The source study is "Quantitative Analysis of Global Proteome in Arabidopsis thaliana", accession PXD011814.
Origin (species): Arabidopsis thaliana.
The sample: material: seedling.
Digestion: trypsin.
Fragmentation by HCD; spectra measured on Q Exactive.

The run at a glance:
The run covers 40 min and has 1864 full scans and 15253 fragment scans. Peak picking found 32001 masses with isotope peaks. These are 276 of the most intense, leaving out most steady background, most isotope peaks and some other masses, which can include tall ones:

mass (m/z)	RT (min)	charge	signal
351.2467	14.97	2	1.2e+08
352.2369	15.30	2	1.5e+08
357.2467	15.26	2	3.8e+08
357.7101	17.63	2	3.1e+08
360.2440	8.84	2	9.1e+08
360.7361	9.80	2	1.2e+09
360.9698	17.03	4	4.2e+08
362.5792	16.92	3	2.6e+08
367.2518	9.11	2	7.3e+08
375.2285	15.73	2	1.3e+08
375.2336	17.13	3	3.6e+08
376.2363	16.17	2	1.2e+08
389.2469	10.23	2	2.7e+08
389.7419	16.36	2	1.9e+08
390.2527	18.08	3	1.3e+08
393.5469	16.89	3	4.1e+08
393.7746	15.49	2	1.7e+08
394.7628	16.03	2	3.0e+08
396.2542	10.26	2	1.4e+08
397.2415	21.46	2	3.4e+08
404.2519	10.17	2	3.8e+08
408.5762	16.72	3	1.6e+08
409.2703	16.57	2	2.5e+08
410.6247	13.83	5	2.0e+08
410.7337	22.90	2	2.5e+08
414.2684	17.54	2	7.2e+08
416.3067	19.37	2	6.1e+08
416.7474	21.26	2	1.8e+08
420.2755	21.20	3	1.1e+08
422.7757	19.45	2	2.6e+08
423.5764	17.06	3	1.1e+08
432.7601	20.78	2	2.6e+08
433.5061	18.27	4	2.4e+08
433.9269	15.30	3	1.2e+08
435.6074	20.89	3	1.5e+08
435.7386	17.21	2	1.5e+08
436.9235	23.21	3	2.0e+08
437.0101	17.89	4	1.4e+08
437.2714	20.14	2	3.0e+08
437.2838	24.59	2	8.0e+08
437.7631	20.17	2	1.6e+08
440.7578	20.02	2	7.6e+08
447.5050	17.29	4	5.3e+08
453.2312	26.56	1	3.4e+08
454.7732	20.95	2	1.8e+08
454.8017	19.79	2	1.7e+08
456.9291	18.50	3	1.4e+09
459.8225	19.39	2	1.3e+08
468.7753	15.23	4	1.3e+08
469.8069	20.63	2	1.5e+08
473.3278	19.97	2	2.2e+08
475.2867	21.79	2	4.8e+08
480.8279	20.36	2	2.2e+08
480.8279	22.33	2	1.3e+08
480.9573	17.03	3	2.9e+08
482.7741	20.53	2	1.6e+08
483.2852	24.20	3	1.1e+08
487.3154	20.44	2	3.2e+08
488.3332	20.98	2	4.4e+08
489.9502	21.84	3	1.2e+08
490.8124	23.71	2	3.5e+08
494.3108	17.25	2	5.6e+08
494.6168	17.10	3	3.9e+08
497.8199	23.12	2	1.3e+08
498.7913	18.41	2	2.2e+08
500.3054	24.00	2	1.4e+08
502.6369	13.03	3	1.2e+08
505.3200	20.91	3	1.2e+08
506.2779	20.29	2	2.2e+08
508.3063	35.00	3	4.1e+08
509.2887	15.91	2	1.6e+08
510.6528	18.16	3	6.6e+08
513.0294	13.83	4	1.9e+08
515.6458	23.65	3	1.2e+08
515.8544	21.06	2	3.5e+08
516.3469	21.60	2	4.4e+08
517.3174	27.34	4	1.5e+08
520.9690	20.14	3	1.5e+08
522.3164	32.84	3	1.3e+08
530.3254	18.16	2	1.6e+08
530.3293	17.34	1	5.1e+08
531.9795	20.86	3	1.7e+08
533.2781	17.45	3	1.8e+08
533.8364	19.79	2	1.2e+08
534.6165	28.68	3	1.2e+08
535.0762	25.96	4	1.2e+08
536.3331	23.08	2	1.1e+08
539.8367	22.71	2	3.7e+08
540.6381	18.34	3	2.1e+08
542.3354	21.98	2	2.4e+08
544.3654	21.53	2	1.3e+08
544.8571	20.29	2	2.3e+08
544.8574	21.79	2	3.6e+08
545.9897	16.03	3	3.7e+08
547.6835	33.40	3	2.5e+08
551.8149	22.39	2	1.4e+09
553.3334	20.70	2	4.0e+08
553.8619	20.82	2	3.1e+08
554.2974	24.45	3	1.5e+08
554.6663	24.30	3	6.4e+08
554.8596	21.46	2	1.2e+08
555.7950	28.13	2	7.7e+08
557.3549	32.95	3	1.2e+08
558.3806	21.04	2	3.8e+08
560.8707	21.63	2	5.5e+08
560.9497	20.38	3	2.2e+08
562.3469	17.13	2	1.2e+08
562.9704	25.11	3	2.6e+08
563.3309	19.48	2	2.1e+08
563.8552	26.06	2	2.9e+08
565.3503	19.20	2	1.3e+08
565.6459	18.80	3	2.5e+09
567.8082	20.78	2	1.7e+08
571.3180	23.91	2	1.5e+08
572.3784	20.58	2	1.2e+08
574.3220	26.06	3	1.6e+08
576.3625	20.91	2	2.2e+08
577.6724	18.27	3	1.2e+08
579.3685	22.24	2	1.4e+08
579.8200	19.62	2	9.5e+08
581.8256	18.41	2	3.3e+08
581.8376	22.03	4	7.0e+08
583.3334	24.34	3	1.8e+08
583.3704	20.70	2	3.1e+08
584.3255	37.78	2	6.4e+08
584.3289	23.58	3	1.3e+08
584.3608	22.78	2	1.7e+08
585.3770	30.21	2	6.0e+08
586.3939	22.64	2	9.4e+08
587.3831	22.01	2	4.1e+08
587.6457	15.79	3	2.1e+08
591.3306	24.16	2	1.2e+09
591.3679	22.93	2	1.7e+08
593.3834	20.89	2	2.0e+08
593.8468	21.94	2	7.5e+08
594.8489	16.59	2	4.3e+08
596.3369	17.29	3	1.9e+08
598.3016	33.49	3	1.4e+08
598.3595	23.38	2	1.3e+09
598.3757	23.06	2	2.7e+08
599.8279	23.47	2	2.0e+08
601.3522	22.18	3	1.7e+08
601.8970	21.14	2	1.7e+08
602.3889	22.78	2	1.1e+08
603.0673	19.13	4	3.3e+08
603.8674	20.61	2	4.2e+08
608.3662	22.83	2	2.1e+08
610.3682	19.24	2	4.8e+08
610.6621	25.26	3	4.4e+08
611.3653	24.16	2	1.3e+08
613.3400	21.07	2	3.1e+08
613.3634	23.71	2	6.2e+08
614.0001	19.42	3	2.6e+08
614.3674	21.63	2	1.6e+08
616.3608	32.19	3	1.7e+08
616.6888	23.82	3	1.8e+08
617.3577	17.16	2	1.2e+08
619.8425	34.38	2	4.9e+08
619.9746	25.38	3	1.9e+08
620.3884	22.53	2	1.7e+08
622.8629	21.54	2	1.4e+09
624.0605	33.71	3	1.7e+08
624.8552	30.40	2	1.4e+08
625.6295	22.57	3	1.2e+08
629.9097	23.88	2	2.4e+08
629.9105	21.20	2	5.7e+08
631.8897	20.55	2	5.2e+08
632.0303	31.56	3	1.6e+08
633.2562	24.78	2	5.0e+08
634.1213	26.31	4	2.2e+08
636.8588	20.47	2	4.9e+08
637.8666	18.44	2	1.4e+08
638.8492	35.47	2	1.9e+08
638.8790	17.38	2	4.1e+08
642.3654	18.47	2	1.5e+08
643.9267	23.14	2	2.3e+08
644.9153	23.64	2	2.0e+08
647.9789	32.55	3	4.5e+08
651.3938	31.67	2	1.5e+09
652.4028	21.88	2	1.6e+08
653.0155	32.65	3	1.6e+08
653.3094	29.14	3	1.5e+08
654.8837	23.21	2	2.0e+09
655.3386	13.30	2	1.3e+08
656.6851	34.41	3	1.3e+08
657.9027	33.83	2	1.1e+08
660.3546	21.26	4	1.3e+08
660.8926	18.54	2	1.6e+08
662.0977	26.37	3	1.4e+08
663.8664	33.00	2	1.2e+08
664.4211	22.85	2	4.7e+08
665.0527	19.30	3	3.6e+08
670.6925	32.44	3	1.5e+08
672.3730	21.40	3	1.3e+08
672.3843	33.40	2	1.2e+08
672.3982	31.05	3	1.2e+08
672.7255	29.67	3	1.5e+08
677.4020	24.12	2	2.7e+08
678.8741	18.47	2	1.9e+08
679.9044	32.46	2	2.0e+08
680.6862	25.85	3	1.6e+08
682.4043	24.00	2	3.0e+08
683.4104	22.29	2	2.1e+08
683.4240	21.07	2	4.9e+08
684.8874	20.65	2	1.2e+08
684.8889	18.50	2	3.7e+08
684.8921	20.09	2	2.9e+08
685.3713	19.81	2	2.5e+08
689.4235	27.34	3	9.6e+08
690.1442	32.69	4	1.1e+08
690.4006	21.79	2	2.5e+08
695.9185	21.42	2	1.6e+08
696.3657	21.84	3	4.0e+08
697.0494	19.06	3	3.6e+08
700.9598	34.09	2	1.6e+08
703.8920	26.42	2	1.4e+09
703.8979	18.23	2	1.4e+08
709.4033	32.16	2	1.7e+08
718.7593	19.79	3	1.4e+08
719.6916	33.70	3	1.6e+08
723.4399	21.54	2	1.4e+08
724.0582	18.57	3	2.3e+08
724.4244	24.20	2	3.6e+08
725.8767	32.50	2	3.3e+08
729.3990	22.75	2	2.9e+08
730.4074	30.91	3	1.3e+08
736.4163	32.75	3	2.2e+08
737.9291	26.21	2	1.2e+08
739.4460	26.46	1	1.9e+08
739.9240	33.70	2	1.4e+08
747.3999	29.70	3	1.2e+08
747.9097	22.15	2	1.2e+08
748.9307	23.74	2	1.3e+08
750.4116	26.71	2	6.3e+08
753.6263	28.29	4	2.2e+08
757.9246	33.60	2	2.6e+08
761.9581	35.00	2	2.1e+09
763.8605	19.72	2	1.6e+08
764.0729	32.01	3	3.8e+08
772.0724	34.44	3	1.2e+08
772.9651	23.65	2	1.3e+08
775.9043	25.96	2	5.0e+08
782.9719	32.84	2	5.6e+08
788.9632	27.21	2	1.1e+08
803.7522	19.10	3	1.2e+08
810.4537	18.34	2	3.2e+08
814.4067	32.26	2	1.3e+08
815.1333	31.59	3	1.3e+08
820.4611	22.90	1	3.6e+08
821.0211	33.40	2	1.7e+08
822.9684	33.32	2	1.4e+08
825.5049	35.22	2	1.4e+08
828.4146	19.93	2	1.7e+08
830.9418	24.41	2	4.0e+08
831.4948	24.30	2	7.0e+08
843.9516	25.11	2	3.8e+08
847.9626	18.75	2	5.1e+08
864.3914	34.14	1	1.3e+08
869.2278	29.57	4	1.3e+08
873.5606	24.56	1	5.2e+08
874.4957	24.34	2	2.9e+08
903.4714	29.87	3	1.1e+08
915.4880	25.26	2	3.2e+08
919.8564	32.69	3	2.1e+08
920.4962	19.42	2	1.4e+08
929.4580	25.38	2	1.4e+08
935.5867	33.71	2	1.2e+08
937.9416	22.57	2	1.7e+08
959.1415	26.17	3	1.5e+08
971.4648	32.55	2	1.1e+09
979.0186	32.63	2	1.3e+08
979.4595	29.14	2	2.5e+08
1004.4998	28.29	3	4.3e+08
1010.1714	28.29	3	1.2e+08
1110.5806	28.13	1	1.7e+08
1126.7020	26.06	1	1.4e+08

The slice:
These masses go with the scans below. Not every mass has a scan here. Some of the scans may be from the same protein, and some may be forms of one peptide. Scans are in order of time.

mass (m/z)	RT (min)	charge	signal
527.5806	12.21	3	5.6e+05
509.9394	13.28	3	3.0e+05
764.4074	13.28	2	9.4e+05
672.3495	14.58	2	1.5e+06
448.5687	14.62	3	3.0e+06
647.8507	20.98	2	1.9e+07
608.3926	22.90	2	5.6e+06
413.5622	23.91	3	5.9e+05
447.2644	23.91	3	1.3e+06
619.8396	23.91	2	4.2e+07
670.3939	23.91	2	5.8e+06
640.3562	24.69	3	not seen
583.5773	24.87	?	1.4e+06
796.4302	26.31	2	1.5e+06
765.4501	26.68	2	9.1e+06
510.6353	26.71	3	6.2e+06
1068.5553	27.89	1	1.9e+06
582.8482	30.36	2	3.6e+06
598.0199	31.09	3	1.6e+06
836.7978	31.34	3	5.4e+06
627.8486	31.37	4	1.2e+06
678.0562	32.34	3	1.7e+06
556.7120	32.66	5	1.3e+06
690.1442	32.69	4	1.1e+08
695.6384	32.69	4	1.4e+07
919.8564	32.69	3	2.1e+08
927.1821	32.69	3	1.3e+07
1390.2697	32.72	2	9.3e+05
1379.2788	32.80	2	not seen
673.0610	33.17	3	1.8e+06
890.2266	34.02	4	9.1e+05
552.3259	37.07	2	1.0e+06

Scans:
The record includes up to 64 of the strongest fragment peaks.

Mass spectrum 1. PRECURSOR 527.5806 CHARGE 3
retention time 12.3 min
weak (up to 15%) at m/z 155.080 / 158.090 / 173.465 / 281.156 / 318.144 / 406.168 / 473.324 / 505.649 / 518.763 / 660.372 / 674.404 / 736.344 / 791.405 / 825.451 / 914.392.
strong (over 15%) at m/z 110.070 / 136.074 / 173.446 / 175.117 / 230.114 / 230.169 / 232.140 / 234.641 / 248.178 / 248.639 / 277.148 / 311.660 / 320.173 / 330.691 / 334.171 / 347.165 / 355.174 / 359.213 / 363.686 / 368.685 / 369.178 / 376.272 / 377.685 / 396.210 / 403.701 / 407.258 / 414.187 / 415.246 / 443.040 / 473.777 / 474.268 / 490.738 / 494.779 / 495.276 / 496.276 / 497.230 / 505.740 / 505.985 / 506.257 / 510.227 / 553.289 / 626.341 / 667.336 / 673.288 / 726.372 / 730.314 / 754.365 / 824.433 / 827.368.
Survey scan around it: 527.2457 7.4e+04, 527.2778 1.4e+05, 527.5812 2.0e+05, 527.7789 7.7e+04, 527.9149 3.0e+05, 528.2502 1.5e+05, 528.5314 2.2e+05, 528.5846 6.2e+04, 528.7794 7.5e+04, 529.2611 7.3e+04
Shortlist:
1) [+229.1629]-EHGNSPGYYDGR	almost certain
Marked peaks: 175.117 (y1) | 232.140 (y2) | 347.165 (y3) | 510.227 (y4) | 673.288 (y5) | 730.314 (y6) | 827.368 (y7) | 414.187 (y7(2+)) | 914.392 (y8) | 359.213 (b1) | 496.276 (b2) | 248.639 (b2(2+)) | 553.289 (b3) | 277.148 (b3(2+)) | 667.336 (b4) | 334.171 (b4(2+)) | 754.365 (b5) | 377.685 (b5(2+)) | 158.090 (y1-17) | 736.344 (b5-18) | 368.685 (b5-18(2+)) | 369.178 (b5-17(2+)) | 726.372 (a5) | 155.080 (PG internal) | 318.144 (PGY internal) | 110.070 (Imm-H) | 136.074 (Imm-Y) | 230.169 (tag ion)

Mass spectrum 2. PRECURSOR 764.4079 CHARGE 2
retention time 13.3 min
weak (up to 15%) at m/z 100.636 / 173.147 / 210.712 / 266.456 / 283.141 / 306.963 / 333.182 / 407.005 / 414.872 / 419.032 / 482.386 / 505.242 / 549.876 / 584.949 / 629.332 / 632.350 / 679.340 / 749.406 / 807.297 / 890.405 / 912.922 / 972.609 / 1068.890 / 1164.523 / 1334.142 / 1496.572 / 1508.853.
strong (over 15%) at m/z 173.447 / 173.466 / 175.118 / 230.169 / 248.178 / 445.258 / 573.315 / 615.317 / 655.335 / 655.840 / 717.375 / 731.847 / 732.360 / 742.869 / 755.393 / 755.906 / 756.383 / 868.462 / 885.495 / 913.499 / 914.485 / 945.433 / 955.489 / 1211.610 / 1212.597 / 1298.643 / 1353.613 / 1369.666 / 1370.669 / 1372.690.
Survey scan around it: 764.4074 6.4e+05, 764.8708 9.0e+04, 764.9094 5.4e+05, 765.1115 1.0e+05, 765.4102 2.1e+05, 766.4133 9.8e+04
Shortlist:
1) [+229.1629]-SGAQSGPVPNATGR	almost certain
Marked peaks: 175.118 (y1) | 333.182 (y3) | 615.317 (y6) | 868.462 (y9) | 955.489 (y10) | 1211.610 (y13) | 445.258 (b3) | 573.315 (b4) | 717.375 (b6) | 913.499 (b8) | 885.495 (a8) | 755.393 (prec-18(2+)) | 283.141 (PNA internal) | 230.169 (tag ion)

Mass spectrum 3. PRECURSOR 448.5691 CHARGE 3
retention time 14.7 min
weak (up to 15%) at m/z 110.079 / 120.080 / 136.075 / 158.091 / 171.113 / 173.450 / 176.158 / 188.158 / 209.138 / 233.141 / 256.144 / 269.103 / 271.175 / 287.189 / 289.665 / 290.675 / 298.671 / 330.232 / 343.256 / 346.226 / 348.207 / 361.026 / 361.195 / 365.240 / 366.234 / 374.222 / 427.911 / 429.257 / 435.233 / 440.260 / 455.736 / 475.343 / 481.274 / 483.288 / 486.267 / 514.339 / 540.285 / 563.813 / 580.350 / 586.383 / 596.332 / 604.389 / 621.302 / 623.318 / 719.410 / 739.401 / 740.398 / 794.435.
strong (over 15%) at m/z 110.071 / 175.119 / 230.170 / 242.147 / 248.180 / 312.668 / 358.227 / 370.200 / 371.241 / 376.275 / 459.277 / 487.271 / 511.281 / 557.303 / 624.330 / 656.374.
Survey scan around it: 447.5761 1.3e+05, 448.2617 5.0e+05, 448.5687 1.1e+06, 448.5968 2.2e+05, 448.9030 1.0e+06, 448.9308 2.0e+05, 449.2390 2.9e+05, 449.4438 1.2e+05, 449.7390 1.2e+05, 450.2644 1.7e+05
Shortlist:
1) [+229.1629]-GAEHVADM[+15.9949]LR	almost certain
Marked peaks: 175.119 (y1) | 435.233 (y3) | 621.302 (y5) | 287.189 (b1) | 358.227 (b2) | 487.271 (b3) | 624.330 (b4) | 312.668 (b4(2+)) | 794.435 (b6) | 158.091 (y1-17) | 271.175 (y2-17) | 371.241 (y3-64) | 486.267 (y4-64) | 557.303 (y5-64) | 656.374 (y6-64) | 330.232 (a2) | 459.277 (a3) | 596.332 (a4) | 171.113 (VA internal) | 110.071 (Imm-H) | 230.170 (tag ion)

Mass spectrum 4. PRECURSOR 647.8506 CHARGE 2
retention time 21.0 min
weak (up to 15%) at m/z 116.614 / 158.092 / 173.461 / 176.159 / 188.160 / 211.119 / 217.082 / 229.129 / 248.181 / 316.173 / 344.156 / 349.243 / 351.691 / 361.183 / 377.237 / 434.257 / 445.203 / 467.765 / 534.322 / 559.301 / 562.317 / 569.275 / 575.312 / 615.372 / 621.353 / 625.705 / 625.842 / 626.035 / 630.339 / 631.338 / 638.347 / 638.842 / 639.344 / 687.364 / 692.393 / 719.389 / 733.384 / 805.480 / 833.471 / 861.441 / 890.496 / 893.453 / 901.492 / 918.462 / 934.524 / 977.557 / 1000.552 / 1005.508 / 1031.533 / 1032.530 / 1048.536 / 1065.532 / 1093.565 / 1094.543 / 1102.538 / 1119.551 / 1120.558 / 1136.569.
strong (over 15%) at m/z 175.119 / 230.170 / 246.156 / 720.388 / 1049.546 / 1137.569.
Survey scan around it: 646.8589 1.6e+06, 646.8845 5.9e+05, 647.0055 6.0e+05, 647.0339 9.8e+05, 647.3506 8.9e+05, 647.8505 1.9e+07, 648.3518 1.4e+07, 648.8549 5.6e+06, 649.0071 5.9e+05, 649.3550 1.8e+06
Shortlist:
1) [+229.1629]-FGQSALTDAR	almost certain
Marked peaks: 175.119 (y1) | 246.156 (y2) | 361.183 (y3) | 575.312 (y5) | 733.384 (y7) | 861.441 (y8) | 918.462 (y9) | 377.237 (b1) | 434.257 (b2) | 562.317 (b3) | 720.388 (b5) | 833.471 (b6) | 934.524 (b7) | 1049.546 (b8) | 158.092 (y1-17) | 229.129 (y2-17) | 344.156 (y3-17) | 445.203 (y4-17) | 631.338 (b4-18) | 1031.533 (b8-18) | 349.243 (a1) | 534.322 (a3) | 692.393 (a5) | 805.480 (a6) | 638.842 (prec-18(2+)) | 217.082 (TD internal) | 230.170 (tag ion) | 1032.530 (b8-18+i)

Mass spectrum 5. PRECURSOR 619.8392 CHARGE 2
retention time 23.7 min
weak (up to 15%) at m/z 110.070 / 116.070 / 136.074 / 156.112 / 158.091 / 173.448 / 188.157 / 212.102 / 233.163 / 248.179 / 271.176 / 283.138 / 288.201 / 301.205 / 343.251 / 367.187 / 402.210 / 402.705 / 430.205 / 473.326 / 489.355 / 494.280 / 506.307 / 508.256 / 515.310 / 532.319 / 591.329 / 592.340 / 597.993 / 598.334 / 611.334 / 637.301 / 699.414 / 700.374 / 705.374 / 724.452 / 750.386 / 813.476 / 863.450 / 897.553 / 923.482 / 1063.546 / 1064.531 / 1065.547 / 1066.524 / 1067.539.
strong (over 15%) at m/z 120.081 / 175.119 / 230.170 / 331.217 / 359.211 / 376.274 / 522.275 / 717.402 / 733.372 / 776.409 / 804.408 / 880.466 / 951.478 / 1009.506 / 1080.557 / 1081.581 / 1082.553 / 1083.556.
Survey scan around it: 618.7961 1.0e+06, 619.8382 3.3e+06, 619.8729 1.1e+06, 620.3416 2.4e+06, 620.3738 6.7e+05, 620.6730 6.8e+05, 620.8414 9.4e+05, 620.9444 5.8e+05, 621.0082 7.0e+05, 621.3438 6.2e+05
Shortlist:
1) [+229.1629]-EYPNAFIR	almost certain
Marked peaks: 175.119 (y1) | 288.201 (y2) | 506.307 (y4) | 717.402 (y6) | 880.466 (y7) | 359.211 (b1) | 522.275 (b2) | 733.372 (b4) | 804.408 (b5) | 951.478 (b6) | 158.091 (y1-17) | 271.176 (y2-17) | 700.374 (y6-17) | 331.217 (a1) | 494.280 (a2) | 591.329 (a3) | 705.374 (a4) | 776.409 (a5) | 923.482 (a6) | 212.102 (PN internal) | 283.138 (PNA internal) | 430.205 (PNAF internal) | 120.081 (Imm-F) | 136.074 (Imm-Y) | 230.170 (tag ion)

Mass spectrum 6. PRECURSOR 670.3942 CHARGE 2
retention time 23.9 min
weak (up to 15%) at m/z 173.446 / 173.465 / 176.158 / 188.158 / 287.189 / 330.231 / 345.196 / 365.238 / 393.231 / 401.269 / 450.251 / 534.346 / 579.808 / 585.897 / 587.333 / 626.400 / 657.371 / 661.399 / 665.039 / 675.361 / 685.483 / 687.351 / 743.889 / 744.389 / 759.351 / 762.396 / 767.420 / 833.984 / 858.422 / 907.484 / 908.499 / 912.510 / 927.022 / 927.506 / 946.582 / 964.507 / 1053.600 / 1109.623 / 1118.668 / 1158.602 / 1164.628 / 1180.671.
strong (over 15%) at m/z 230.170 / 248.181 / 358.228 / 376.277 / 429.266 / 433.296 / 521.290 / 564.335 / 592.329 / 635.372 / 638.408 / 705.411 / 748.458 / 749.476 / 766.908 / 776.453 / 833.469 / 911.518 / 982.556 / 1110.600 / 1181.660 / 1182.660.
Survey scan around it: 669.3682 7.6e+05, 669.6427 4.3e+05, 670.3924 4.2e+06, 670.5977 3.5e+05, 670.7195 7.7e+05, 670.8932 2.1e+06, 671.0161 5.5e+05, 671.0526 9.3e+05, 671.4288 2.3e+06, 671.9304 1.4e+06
Shortlist:
1) [+229.1629]-GAAYLAMGK[+229.1629]	almost certain
Marked peaks: 376.277 (y1) | 433.296 (y2) | 564.335 (y3) | 635.372 (y4) | 748.458 (y5) | 911.518 (y6) | 982.556 (y7) | 1053.600 (y8) | 287.189 (b1) | 358.228 (b2) | 429.266 (b3) | 592.329 (b4) | 705.411 (b5) | 776.453 (b6) | 907.484 (b7) | 964.507 (b8) | 330.231 (a2) | 401.269 (a3) | 661.399 (prec-18(2+)) | 230.170 (tag ion)

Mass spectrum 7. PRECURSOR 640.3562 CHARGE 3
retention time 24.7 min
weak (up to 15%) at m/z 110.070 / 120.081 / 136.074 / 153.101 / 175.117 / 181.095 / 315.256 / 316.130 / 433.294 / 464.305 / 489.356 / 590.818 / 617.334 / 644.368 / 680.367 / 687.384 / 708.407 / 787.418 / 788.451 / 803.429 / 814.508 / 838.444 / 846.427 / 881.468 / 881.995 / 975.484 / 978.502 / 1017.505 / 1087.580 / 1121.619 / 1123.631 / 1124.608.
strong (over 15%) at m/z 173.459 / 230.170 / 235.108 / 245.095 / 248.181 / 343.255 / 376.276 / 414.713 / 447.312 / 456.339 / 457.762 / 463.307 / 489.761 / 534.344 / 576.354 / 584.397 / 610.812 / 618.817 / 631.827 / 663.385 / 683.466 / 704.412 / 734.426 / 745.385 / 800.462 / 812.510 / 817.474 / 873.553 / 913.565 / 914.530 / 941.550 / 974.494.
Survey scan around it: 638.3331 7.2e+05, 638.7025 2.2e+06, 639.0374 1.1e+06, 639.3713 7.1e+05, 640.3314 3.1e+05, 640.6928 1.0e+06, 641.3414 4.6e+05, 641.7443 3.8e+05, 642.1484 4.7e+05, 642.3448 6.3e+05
Shortlist:
1) [+229.1629]-LIQVEEPM[+15.9949]AEASK[+229.1629]	almost certain
Marked peaks: 376.276 (y1) | 463.307 (y2) | 534.344 (y3) | 663.385 (y4) | 734.426 (y5) | 881.468 (y6) | 489.761 (y7(2+)) | 343.255 (b1) | 456.339 (b2) | 584.397 (b3) | 683.466 (b4) | 812.510 (b5) | 941.550 (b6) | 457.762 (y7-64(2+)) | 315.256 (a1) | 245.095 (PM[+15.9949] internal) | 316.130 (PM[+15.9949]A internal) | 230.170 (tag ion)

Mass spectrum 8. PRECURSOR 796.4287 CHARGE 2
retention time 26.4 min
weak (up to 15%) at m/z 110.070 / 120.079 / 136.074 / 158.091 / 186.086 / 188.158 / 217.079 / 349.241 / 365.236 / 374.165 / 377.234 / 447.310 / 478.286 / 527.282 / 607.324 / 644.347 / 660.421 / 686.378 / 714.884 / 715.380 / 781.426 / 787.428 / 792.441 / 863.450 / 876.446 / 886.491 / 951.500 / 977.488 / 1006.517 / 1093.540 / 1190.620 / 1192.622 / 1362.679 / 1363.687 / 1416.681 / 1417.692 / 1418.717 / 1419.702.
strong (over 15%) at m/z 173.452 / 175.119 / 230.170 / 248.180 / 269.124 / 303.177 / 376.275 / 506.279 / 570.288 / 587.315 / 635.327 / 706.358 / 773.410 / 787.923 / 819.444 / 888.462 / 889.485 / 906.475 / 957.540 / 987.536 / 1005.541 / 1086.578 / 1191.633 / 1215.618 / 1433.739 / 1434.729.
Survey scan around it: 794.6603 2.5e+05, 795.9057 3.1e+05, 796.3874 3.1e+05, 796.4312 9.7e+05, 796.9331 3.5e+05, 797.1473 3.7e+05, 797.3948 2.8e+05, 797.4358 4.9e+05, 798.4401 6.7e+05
Shortlist:
1) [+229.1629]-FEEAISVPVSER	almost certain
Marked peaks: 175.119 (y1) | 587.315 (y5) | 686.378 (y6) | 773.410 (y7) | 886.491 (y8) | 957.540 (y9) | 1086.578 (y10) | 1215.618 (y11) | 377.234 (b1) | 506.279 (b2) | 635.327 (b3) | 706.358 (b4) | 819.444 (b5) | 906.475 (b6) | 1005.541 (b7) | 158.091 (y1-17) | 374.165 (y3-17) | 570.288 (y5-17) | 888.462 (b6-18) | 987.536 (b7-18) | 349.241 (a1) | 478.286 (a2) | 607.324 (a3) | 787.428 (prec-18(2+)) | 787.923 (prec-17(2+)) | 217.079 (SE internal) | 120.079 (Imm-F) | 230.170 (tag ion)

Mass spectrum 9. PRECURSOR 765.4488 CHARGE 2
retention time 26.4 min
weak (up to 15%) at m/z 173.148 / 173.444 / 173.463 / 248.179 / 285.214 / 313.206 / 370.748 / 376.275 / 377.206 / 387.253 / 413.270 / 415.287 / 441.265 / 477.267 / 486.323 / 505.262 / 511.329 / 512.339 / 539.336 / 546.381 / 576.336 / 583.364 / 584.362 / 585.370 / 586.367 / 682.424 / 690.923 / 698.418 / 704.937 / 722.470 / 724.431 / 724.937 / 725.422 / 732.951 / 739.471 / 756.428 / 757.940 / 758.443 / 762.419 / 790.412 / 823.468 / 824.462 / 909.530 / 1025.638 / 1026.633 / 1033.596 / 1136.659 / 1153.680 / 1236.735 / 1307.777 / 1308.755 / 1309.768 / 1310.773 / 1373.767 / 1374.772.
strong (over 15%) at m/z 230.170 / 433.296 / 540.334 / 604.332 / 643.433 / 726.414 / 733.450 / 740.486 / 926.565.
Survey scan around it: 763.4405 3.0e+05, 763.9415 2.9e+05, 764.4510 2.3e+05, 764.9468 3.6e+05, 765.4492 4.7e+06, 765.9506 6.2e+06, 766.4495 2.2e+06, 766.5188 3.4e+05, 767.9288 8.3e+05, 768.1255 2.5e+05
Shortlist:
1) [+229.1629]-M[+15.9949]QVWPPIGK[+229.1629]	almost certain
Marked peaks: 376.275 (y1) | 433.296 (y2) | 546.381 (y3) | 643.433 (y4) | 740.486 (y5) | 370.748 (y5(2+)) | 926.565 (y6) | 1025.638 (y7) | 377.206 (b1) | 505.262 (b2) | 604.332 (b3) | 790.412 (b4) | 415.287 (y2-18) | 1136.659 (y8-17) | 441.265 (b2-64) | 540.334 (b3-64) | 726.414 (b4-64) | 823.468 (b5-64) | 1033.596 (b7-64) | 477.267 (a2) | 576.336 (a3) | 762.419 (a4) | 733.450 (prec-64(2+)) | 230.170 (tag ion) | 1026.633 (y7+i)

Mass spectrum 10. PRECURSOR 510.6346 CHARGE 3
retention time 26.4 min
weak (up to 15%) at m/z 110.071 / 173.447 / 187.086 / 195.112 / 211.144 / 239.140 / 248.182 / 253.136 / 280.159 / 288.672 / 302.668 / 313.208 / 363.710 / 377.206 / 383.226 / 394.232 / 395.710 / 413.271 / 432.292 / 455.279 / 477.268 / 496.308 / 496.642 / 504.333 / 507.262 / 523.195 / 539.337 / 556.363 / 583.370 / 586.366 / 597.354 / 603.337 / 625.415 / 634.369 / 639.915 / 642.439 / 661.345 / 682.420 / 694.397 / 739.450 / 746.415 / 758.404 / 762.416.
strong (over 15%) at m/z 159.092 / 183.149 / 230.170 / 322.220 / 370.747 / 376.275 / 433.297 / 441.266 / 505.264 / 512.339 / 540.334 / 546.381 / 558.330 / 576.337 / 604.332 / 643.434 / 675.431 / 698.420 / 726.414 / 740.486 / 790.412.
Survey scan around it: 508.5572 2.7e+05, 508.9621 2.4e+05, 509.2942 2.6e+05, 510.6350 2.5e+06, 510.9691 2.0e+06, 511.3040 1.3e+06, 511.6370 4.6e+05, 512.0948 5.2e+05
The same neutral mass as scan 9, at another charge and at about the same time. The peaks in common include that scan's b3, b4, y1, y2, y3, y4, y5 and y5(2+).
Shortlist:
1) [+229.1629]-M[+15.9949]QVWPPIGK[+229.1629]	almost certain
Marked peaks: 376.275 (y1) | 433.297 (y2) | 546.381 (y3) | 643.434 (y4) | 322.220 (y4(2+)) | 740.486 (y5) | 370.747 (y5(2+)) | 377.206 (b1) | 505.264 (b2) | 604.332 (b3) | 790.412 (b4) | 441.266 (b2-64) | 540.334 (b3-64) | 726.414 (b4-64) | 477.268 (a2) | 576.337 (a3) | 762.416 (a4) | 183.149 (PI-28 internal) | 195.112 (PP internal) | 211.144 (PI internal) | 159.092 (Imm-W) | 230.170 (tag ion)

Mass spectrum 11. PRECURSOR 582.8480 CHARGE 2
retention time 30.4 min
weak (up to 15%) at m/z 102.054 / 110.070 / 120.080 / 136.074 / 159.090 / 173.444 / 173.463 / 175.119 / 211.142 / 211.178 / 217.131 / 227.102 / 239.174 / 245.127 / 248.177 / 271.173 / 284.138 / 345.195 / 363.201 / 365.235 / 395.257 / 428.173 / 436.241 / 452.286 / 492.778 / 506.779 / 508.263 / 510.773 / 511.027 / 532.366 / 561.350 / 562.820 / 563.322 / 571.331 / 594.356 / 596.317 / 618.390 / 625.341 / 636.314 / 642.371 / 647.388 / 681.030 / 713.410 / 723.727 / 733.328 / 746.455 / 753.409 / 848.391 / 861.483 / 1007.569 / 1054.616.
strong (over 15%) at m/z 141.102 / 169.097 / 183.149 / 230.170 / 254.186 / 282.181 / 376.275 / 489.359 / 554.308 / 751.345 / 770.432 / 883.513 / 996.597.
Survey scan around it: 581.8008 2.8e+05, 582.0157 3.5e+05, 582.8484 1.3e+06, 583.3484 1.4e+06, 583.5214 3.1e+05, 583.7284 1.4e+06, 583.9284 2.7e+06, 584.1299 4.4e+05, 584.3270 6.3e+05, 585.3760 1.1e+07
Shortlist: no reliable match

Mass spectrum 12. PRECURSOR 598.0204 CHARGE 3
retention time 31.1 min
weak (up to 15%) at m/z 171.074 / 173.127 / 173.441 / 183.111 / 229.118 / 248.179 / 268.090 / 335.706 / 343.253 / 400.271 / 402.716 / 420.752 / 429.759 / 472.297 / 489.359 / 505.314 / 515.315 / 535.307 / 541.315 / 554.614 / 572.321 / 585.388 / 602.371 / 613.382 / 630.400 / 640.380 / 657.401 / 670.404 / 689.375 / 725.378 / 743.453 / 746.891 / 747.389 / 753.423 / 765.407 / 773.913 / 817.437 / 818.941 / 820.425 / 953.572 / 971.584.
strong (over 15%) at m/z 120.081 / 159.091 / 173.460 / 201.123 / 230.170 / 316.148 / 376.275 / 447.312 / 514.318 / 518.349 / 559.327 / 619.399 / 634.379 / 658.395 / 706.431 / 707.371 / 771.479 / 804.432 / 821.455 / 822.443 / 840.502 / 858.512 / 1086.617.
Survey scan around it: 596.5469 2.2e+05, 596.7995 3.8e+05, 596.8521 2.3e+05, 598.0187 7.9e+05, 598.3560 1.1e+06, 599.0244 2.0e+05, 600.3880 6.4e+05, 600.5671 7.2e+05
Shortlist:
1) [+229.1629]-LESVLSLDSTAAK[+229.1629]	almost certain
Marked peaks: 376.275 (y1) | 447.312 (y2) | 518.349 (y3) | 619.399 (y4) | 706.431 (y5) | 821.455 (y6) | 343.253 (b1) | 472.297 (b2) | 559.327 (b3) | 658.395 (b4) | 771.479 (b5) | 858.512 (b6) | 1086.617 (b8) | 602.371 (y4-17) | 804.432 (y6-17) | 402.716 (y6-17(2+)) | 541.315 (b3-18) | 640.380 (b4-18) | 840.502 (b6-18) | 630.400 (a4) | 173.127 (LS-28 internal) | 183.111 (LS-18 internal) | 201.123 (LS internal) | 229.118 (LD internal) | 316.148 (ESV internal) | 230.170 (tag ion)

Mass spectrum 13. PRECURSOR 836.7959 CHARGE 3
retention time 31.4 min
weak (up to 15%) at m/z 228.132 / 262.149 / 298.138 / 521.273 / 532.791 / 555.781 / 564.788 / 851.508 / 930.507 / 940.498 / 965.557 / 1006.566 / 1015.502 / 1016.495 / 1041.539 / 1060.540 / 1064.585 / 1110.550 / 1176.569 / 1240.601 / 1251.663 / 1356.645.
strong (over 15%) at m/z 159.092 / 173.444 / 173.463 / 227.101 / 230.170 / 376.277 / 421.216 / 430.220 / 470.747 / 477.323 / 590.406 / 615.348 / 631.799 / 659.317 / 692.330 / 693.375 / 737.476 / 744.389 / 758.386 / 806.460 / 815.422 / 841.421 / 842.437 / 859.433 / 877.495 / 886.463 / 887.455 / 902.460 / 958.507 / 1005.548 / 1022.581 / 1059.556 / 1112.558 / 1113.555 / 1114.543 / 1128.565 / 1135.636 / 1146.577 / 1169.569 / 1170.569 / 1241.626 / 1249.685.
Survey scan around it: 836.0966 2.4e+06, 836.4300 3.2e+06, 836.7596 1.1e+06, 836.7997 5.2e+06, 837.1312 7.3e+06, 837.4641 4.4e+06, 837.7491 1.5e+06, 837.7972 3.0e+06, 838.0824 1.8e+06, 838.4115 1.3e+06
Shortlist:
1) [+229.1629]-ANEDVTVTSINLGNNFITK[+229.1629]	almost certain
Marked peaks: 376.277 (y1) | 477.323 (y2) | 590.406 (y3) | 737.476 (y4) | 851.508 (y5) | 965.557 (y6) | 1022.581 (y7) | 659.317 (b4) | 758.386 (b5) | 859.433 (b6) | 958.507 (b7) | 1059.556 (b8) | 1146.577 (b9) | 1005.548 (y7-17) | 841.421 (b6-18) | 940.498 (b7-18) | 1041.539 (b8-18) | 1128.565 (b9-18) | 930.507 (a7) | 228.132 (IN internal) | 230.170 (tag ion)

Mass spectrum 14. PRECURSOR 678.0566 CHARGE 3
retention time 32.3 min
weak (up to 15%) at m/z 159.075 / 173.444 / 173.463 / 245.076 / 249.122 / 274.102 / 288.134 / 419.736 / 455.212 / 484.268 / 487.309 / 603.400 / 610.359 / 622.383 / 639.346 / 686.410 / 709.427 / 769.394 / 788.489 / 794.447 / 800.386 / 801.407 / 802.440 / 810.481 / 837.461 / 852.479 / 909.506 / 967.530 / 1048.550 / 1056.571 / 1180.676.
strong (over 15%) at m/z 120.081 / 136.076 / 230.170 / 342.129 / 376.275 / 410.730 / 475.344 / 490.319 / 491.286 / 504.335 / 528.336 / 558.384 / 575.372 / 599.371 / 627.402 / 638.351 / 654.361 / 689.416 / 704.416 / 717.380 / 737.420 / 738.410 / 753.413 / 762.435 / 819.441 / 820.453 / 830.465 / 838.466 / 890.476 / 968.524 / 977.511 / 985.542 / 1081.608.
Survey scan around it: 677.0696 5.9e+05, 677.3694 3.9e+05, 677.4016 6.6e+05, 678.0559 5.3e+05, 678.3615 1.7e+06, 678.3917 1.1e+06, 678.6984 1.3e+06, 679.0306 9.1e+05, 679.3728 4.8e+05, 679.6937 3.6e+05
Shortlist:
1) [+229.1629]-GQLVPDEIVVMM[+15.9949]VK[+229.1629]	highly likely
Marked peaks: 376.275 (y1) | 475.344 (y2) | 622.383 (y3) | 753.413 (y4) | 528.336 (b3) | 627.402 (b4) | 968.524 (b7) | 1081.608 (b8) | 1180.676 (b9) | 558.384 (y3-64) | 788.489 (y5-64) | 342.129 (PDE internal) | 455.212 (PDEI internal) | 230.170 (tag ion)

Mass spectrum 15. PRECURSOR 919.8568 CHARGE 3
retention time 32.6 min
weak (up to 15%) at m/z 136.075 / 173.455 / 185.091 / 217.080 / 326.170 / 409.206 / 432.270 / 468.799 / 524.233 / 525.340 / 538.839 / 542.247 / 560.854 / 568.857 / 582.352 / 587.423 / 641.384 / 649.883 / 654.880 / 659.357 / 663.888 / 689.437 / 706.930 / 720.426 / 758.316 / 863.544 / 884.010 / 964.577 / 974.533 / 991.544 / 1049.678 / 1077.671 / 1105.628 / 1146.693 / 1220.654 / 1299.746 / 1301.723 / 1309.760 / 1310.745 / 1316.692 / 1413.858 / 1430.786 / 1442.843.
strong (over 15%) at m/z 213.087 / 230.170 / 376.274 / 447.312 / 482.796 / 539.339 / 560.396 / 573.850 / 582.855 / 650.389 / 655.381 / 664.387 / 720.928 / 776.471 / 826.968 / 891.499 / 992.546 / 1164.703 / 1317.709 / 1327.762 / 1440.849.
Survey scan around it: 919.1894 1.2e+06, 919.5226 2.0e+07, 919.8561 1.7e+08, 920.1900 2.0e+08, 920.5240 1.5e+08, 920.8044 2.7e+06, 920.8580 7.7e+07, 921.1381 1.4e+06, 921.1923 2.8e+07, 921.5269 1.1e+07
Shortlist:
1) [+229.1629]-K[+229.1629]FETLSYLPDLTDSELAK[+229.1629]	almost certain
Marked peaks: 376.274 (y1) | 447.312 (y2) | 560.396 (y3) | 689.437 (y4) | 776.471 (y5) | 891.499 (y6) | 992.546 (y7) | 1105.628 (y8) | 1220.654 (y9) | 1317.709 (y10) | 659.357 (y10(2+)) | 1430.786 (y11) | 587.423 (b1) | 863.544 (b3) | 432.270 (b3(2+)) | 964.577 (b4) | 482.796 (b4(2+)) | 1077.671 (b5) | 539.339 (b5(2+)) | 1164.703 (b6) | 582.855 (b6(2+)) | 1327.762 (b7) | 664.387 (b7(2+)) | 1440.849 (b8) | 720.928 (b8(2+)) | 826.968 (b10(2+)) | 991.544 (b13(2+)) | 974.533 (y7-18) | 1146.693 (b6-18) | 573.850 (b6-18(2+)) | 1309.760 (b7-18) | 1310.745 (b7-17) | 655.381 (b7-18(2+)) | 1049.678 (a5) | 185.091 (PD-28 internal) | 213.087 (PD internal) | 217.080 (TD internal) | 326.170 (LPD internal) | 542.247 (PDLTD internal) | 136.075 (Imm-Y) | 230.170 (tag ion)

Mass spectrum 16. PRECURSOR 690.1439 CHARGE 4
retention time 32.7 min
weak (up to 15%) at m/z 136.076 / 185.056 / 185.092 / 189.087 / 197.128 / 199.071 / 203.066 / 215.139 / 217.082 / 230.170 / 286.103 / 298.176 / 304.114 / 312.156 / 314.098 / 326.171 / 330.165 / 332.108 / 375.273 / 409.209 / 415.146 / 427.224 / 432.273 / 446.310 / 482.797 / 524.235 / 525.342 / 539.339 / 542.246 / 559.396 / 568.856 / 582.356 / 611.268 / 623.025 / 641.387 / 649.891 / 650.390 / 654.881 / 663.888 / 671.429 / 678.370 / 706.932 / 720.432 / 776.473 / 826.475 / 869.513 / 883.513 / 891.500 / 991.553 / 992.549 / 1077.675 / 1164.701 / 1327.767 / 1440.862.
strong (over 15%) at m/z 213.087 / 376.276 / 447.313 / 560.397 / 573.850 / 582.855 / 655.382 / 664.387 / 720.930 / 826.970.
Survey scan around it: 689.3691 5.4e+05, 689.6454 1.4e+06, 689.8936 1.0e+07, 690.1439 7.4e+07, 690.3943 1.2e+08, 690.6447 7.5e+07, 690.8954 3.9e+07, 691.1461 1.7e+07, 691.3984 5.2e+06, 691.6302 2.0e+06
The same neutral mass as scan 15, in a different charge state and at about the same time. Shared peaks include that scan's b10(2+), b13(2+), y1, y2, y3, y5, y6 and y7.
Shortlist:
1) [+229.1629]-K[+229.1629]FETLSYLPDLTDSELAK[+229.1629]	almost certain
Marked peaks: 376.276 (y1) | 447.313 (y2) | 560.397 (y3) | 776.473 (y5) | 891.500 (y6) | 992.549 (y7) | 432.273 (b3(2+)) | 482.797 (b4(2+)) | 1077.675 (b5) | 539.339 (b5(2+)) | 1164.701 (b6) | 582.855 (b6(2+)) | 1327.767 (b7) | 664.387 (b7(2+)) | 1440.862 (b8) | 720.930 (b8(2+)) | 826.970 (b10(2+)) | 883.513 (b11(2+)) | 991.553 (b13(2+)) | 671.429 (y4-18) | 573.850 (b6-18(2+)) | 655.382 (b7-18(2+)) | 185.056 (DS-18 internal) | 185.092 (PD-28 internal) | 189.087 (TD-28 internal) | 197.128 (TL-18 internal) | 199.071 (TD-18 internal) | 203.066 (DS internal) | 213.087 (PD internal) | 215.139 (TL internal) | 217.082 (TD internal) | 286.103 (TDS-18 internal) | 304.114 (TDS internal) | 312.156 (DLT-18 internal) | 314.098 (DSE-18 internal) | 326.171 (LPD internal) | 330.165 (DLT internal) | 332.108 (DSE internal) | 542.246 (PDLTD internal) | 136.076 (Imm-Y) | 230.170 (tag ion)

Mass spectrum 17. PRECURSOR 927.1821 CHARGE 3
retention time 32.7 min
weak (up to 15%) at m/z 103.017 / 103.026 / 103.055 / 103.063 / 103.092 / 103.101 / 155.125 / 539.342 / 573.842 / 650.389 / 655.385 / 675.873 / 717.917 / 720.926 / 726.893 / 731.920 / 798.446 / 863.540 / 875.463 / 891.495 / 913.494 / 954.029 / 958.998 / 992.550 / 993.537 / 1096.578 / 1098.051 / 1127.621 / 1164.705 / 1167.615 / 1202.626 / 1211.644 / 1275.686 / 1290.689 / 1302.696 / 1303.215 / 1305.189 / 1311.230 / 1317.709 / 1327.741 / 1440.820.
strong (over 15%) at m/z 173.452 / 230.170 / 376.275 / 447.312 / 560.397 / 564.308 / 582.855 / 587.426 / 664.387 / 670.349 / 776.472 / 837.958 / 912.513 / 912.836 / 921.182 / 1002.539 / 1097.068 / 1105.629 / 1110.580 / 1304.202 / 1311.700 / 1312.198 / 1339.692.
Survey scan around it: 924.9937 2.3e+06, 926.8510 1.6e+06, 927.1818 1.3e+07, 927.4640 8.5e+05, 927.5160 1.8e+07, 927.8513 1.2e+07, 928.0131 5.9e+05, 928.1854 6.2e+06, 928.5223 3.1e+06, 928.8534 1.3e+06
Relative to scan 15, the neutral mass is about 21.98 Da heavier. Shared peaks include that scan's b8(2+), y1, y2, y3, y5, y6, y7 and y8. Moved by the same mass, divided by the ion's charge: that scan's b10(2+) to 837.958, b13(2+) to 1002.539, y10 to 1339.692, y10(2+) to 670.349.
Shortlist:
1) [+229.1629]-K[+229.1629]FETLSYLPDLTDSELAK[+229.1629] with a sodium ion in place of a proton (+21.982 Da) (unlocalised)	highly likely
Marked peaks: 376.275 (y1) | 447.312 (y2) | 560.397 (y3) | 776.472 (y5) | 891.495 (y6) | 992.550 (y7) | 1105.629 (y8) | 1339.692 (y10) | 670.349 (y10(2+)) | 726.893 (y11(2+)) | 958.998 (y15(2+)) | 1097.068 (y17(2+)) | 587.426 (b1) | 863.540 (b3) | 539.342 (b5(2+)) | 1164.705 (b6) | 582.855 (b6(2+)) | 664.387 (b7(2+)) | 720.926 (b8(2+)) | 837.958 (b10(2+)) | 1002.539 (b13(2+)) | 1110.580 (b15(2+)) | 1202.626 (b17(2+)) | 573.842 (b6-18(2+)) | 655.385 (b7-18(2+)) | 993.537 (b13-18(2+)) | 921.182 (prec-18(3+)) | 230.170 (tag ion)

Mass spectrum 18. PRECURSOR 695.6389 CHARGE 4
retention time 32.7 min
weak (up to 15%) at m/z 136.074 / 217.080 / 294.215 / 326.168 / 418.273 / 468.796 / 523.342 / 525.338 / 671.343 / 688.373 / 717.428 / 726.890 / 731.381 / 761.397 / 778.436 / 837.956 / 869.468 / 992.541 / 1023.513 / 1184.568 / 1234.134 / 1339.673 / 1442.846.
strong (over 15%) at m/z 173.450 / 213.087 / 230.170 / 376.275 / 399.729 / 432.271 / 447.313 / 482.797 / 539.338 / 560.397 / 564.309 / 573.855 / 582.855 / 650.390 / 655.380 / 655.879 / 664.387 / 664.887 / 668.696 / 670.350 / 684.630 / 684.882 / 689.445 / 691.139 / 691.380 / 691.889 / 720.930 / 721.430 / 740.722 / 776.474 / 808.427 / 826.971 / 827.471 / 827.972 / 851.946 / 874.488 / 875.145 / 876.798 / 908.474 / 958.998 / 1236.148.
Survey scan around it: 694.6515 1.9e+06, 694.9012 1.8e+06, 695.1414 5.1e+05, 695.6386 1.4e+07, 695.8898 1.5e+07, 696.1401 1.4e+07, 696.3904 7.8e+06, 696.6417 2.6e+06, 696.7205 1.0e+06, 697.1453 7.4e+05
The same neutral mass as scan 17, at another charge and at about the same time. A modification may sit on another residue here, which would move the fragments between the two sites. The peaks in common include scan 17's y1, y2, y3, y5, y10, y10(2+), y11(2+) and y15(2+).
Shortlist:
1) [+229.1629]-K[+229.1629]FETLSYLPDLTDSELAK[+229.1629] and a sodium ion in place of a proton (+21.982 Da), position not fixed by the fragments	highly likely
Marked peaks: 376.275 (y1) | 447.313 (y2) | 560.397 (y3) | 689.445 (y4) | 776.474 (y5) | 564.309 (y8(2+)) | 1339.673 (y10) | 670.350 (y10(2+)) | 726.890 (y11(2+)) | 808.427 (y12(2+)) | 851.946 (y13(2+)) | 908.474 (y14(2+)) | 958.998 (y15(2+)) | 1023.513 (y16(2+)) | 294.215 (b1(2+)) | 432.271 (b3(2+)) | 482.797 (b4(2+)) | 539.338 (b5(2+)) | 582.855 (b6(2+)) | 664.387 (b7(2+)) | 720.930 (b8(2+)) | 826.971 (b10(2+)) | 573.855 (b6-18(2+)) | 655.380 (b7-18(2+)) | 655.879 (b7-17(2+)) | 691.139 (prec-18(4+)) | 691.380 (prec-17(4+)) | 213.087 (PD internal) | 217.080 (SE internal) | 326.168 (LPD internal) | 136.074 (Imm-Y) | 230.170 (tag ion) | 664.887 (b7(2+)+i) | 827.471 (b10(2+)+i) | 827.972 (b10(2+)+2i)

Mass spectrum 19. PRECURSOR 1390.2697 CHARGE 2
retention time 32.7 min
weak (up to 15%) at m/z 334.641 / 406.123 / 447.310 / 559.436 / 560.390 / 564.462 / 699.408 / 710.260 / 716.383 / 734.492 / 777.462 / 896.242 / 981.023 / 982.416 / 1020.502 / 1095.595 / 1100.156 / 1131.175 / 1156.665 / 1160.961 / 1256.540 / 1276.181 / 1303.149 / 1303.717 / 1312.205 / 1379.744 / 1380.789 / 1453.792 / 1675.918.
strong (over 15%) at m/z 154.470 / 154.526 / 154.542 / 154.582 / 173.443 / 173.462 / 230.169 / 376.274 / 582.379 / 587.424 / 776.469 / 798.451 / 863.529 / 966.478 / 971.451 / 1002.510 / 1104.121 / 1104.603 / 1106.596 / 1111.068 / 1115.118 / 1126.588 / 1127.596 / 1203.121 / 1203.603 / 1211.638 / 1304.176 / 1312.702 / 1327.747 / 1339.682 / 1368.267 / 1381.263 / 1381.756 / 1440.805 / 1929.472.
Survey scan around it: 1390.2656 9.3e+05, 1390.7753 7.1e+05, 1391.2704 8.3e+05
The same neutral mass as scan 17, in a different charge state and at about the same time. A modification may sit on another residue here, which would move the fragments between the two sites. Recurring here: that scan's b1, b3, y1, y2, y3 and y10.
Shortlist:
1) [+229.1629]-K[+229.1629]FETLSYLPDLTDSELAK[+229.1629] plus a sodium ion in place of a proton (+21.982 Da), site not determined	highly likely
Marked peaks: 376.274 (y1) | 447.310 (y2) | 560.390 (y3) | 798.451 (y5) | 1127.596 (y8) | 1339.682 (y10) | 587.424 (b1) | 734.492 (b2) | 863.529 (b3) | 1327.747 (b7) | 559.436 (a1) | 1381.263 (prec-18(2+)) | 1381.756 (prec-17(2+)) | 230.169 (tag ion)

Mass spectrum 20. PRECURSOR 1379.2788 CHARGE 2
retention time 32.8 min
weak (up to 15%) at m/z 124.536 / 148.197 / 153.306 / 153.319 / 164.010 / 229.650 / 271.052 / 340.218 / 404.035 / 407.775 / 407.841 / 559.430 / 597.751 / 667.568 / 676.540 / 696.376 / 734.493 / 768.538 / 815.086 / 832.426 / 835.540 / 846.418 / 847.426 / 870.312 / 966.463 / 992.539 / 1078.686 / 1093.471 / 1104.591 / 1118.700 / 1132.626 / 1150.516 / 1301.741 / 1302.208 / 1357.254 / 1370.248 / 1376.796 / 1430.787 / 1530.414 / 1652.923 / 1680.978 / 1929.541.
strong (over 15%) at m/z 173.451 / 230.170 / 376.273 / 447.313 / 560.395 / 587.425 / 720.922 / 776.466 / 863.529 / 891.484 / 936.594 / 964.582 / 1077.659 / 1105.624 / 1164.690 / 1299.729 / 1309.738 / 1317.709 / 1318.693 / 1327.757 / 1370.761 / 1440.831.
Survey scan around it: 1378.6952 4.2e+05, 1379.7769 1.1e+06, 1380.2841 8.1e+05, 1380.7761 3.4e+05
The same neutral mass as scan 16, at another charge and at about the same time. Shared peaks include scan 16's b7, b8, y1, y2, y3, y5, y6 and y7.
Shortlist:
1) [+229.1629]-K[+229.1629]FETLSYLPDLTDSELAK[+229.1629]	almost certain
Marked peaks: 376.273 (y1) | 447.313 (y2) | 560.395 (y3) | 776.466 (y5) | 891.484 (y6) | 992.539 (y7) | 1105.624 (y8) | 1317.709 (y10) | 1430.787 (y11) | 587.425 (b1) | 734.493 (b2) | 863.529 (b3) | 964.582 (b4) | 1077.659 (b5) | 1164.690 (b6) | 1327.757 (b7) | 1440.831 (b8) | 1652.923 (b10) | 832.426 (y13-17(2+)) | 1309.738 (b7-18) | 559.430 (a1) | 835.540 (a3) | 1370.761 (prec-17(2+)) | 230.170 (tag ion)

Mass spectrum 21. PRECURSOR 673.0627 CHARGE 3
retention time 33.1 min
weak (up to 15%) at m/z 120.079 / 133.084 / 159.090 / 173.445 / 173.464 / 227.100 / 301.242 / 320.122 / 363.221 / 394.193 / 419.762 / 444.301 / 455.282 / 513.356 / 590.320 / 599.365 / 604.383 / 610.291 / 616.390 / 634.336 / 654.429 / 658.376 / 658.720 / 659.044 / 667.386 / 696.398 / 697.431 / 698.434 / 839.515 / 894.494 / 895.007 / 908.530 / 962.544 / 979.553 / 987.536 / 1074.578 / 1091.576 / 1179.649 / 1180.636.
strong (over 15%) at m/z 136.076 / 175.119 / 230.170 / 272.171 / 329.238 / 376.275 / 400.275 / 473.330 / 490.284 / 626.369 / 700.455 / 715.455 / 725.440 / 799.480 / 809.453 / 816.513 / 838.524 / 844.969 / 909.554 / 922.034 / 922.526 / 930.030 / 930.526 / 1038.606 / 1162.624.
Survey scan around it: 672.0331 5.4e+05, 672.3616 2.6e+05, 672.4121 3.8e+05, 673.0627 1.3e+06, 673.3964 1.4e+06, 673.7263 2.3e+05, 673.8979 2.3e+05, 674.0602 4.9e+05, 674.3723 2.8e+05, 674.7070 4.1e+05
Shortlist:
1) [+229.1629]-VAPEVIAEYTVTALRR	almost certain
Marked peaks: 175.119 (y1) | 444.301 (y3) | 616.390 (y5) | 715.455 (y6) | 816.513 (y7) | 979.553 (y8) | 490.284 (y8(2+)) | 1179.649 (y10) | 590.320 (y10(2+)) | 696.398 (y12(2+)) | 809.453 (y14(2+)) | 844.969 (y15(2+)) | 329.238 (b1) | 400.275 (b2) | 626.369 (b4) | 725.440 (b5) | 838.524 (b6) | 909.554 (b7) | 1038.606 (b8) | 922.034 (b15(2+)) | 599.365 (y5-17) | 698.434 (y6-17) | 799.480 (y7-17) | 962.544 (y8-17) | 1091.576 (y9-17) | 1162.624 (y10-17) | 301.242 (a1) | 667.386 (prec-17(3+)) | 227.100 (PE internal) | 136.076 (Imm-Y) | 230.170 (tag ion)

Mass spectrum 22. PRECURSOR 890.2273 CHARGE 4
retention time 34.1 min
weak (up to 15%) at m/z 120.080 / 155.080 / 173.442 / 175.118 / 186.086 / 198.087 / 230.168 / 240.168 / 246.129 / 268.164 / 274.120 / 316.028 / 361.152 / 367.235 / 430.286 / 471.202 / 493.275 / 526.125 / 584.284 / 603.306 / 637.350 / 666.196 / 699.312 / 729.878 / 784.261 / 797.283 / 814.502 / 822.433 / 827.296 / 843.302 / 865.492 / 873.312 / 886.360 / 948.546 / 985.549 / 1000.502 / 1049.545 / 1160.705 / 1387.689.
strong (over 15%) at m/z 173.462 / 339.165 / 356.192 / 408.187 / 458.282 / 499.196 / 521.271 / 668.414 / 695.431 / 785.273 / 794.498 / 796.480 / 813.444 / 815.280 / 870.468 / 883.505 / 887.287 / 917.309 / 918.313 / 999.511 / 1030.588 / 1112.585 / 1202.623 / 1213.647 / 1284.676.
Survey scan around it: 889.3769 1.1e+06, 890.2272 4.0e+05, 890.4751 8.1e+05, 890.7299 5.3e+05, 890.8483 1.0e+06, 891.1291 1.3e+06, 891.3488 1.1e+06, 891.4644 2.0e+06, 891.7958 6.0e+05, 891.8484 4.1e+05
Shortlist:
1) [+229.1629]-TVPPAVPGIVFLSGGQSEEEATLNLNAM[+15.9949]NK[+229.1629]	about even
Marked peaks: 637.350 (y3) | 822.433 (y5) | 1049.545 (y7) | 430.286 (b2) | 695.431 (b5) | 794.498 (b6) | 1160.705 (b10) | 120.080 (Imm-F) | 230.168 (tag ion)

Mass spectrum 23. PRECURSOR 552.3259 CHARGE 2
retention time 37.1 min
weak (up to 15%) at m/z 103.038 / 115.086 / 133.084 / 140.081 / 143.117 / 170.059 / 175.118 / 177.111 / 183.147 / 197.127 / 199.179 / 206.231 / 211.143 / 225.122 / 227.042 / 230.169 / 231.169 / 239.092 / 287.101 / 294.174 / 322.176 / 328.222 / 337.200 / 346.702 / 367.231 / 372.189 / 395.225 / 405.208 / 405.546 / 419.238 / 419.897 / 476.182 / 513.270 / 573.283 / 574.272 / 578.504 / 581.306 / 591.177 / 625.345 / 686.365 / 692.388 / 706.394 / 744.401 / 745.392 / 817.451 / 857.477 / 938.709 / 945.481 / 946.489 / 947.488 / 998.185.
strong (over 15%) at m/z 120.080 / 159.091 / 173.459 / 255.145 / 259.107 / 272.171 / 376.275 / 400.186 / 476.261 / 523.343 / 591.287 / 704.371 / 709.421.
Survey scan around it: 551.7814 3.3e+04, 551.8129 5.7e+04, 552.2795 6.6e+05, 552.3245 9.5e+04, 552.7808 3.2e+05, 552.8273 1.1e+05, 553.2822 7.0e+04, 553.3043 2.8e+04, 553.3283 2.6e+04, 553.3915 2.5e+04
Shortlist:
1) [+229.1629]-GLLDGFPR	highly likely
Marked peaks: 175.118 (y1) | 272.171 (y2) | 419.238 (y3) | 476.261 (y4) | 591.287 (y5) | 704.371 (y6) | 817.451 (y7) | 255.145 (y2-17) | 573.283 (y5-18) | 686.365 (y6-18) | 120.080 (Imm-F) | 230.169 (tag ion)

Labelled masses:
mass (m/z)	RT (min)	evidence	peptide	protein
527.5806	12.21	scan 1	[+229.1629]-EHGNSPGYYDGR	RBCS-1A
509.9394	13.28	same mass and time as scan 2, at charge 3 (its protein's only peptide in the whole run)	[+229.1629]-SGAQSGPVPNATGR	hypothetical protein (A0A178WI32) (rests on one peptide)
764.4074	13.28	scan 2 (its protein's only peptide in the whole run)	[+229.1629]-SGAQSGPVPNATGR	hypothetical protein (A0A178WI32) (rests on one peptide)
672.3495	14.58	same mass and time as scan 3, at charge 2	[+229.1629]-GAEHVADM[+15.9949]LR	T10O24.12 (Q9XIK2)
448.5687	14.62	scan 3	[+229.1629]-GAEHVADM[+15.9949]LR	T10O24.12 (Q9XIK2)
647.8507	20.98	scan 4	[+229.1629]-FGQSALTDAR	T10O24.12 (Q9XIK2)
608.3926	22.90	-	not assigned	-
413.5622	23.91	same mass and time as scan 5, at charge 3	[+229.1629]-EYPNAFIR	RBCS-1A
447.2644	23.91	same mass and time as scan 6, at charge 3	[+229.1629]-GAAYLAMGK[+229.1629]	PAPP5
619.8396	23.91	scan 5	[+229.1629]-EYPNAFIR	RBCS-1A
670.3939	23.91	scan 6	[+229.1629]-GAAYLAMGK[+229.1629]	PAPP5
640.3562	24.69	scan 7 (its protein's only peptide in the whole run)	[+229.1629]-LIQVEEPM[+15.9949]AEASK[+229.1629]	NAA15 (rests on one peptide)
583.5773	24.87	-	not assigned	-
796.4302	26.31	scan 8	[+229.1629]-FEEAISVPVSER	PAPP5
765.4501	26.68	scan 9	[+229.1629]-M[+15.9949]QVWPPIGK[+229.1629]	RBCS-1A
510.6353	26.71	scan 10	[+229.1629]-M[+15.9949]QVWPPIGK[+229.1629]	RBCS-1A
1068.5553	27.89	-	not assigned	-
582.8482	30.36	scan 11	not assigned	-
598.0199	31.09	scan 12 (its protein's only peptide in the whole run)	[+229.1629]-LESVLSLDSTAAK[+229.1629]	TPS8 (rests on one peptide)
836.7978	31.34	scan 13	[+229.1629]-ANEDVTVTSINLGNNFITK[+229.1629]	T10O24.12 (Q9XIK2)
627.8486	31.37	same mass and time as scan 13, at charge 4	[+229.1629]-ANEDVTVTSINLGNNFITK[+229.1629]	T10O24.12 (Q9XIK2)
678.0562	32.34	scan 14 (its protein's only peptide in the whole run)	[+229.1629]-GQLVPDEIVVMM[+15.9949]VK[+229.1629]	At5g47840 (rests on one peptide)
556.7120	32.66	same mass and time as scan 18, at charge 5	[+229.1629]-K[+229.1629]FETLSYLPDLTDSELAK[+229.1629] plus a sodium ion in place of a proton (+21.982 Da), site not determined	RBCS-1A
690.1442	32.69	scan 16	[+229.1629]-K[+229.1629]FETLSYLPDLTDSELAK[+229.1629]	RBCS-1A
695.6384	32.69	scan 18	[+229.1629]-K[+229.1629]FETLSYLPDLTDSELAK[+229.1629] and a sodium ion in place of a proton (+21.982 Da), position not fixed by the fragments	RBCS-1A
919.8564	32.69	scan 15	[+229.1629]-K[+229.1629]FETLSYLPDLTDSELAK[+229.1629]	RBCS-1A
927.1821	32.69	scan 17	[+229.1629]-K[+229.1629]FETLSYLPDLTDSELAK[+229.1629] and a sodium ion in place of a proton (+21.982 Da), position not fixed by the fragments	RBCS-1A
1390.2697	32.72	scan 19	[+229.1629]-K[+229.1629]FETLSYLPDLTDSELAK[+229.1629] with a sodium ion in place of a proton (+21.982 Da); the site is not settled	RBCS-1A
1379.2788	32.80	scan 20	[+229.1629]-K[+229.1629]FETLSYLPDLTDSELAK[+229.1629]	RBCS-1A
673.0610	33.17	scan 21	[+229.1629]-VAPEVIAEYTVTALRR	FBA5
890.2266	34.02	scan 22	[+229.1629]-TVPPAVPGIVFLSGGQSEEEATLNLNAM[+15.9949]NK[+229.1629] (uncertain)	FBA5, if the peptide is right
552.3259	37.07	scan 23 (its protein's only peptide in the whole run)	[+229.1629]-GLLDGFPR	MPT1 (rests on one peptide)

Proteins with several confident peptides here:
- Scans 1, 5, 9, 10, 15, 16, 17, 18, 19 and 20: 4 peptides of Ribulose bisphosphate carboxylase small subunit 1A, chloroplastic (RBCS-1A, P10795). These scans cover residues 56-64, 66-83, 109-120 and 148-155 of its 180 residues.
- Scans 3, 4 and 13: 3 peptides of T10O24.12 (Q9XIK2). These scans cover residues 571-580 and 638-666 of its 681 residues.
- Scans 6 and 8: 2 peptides of Serine/threonine-protein phosphatase 5 (PAPP5, Q84XU2). These scans cover residues 88-96 and 133-144 of its 538 residues.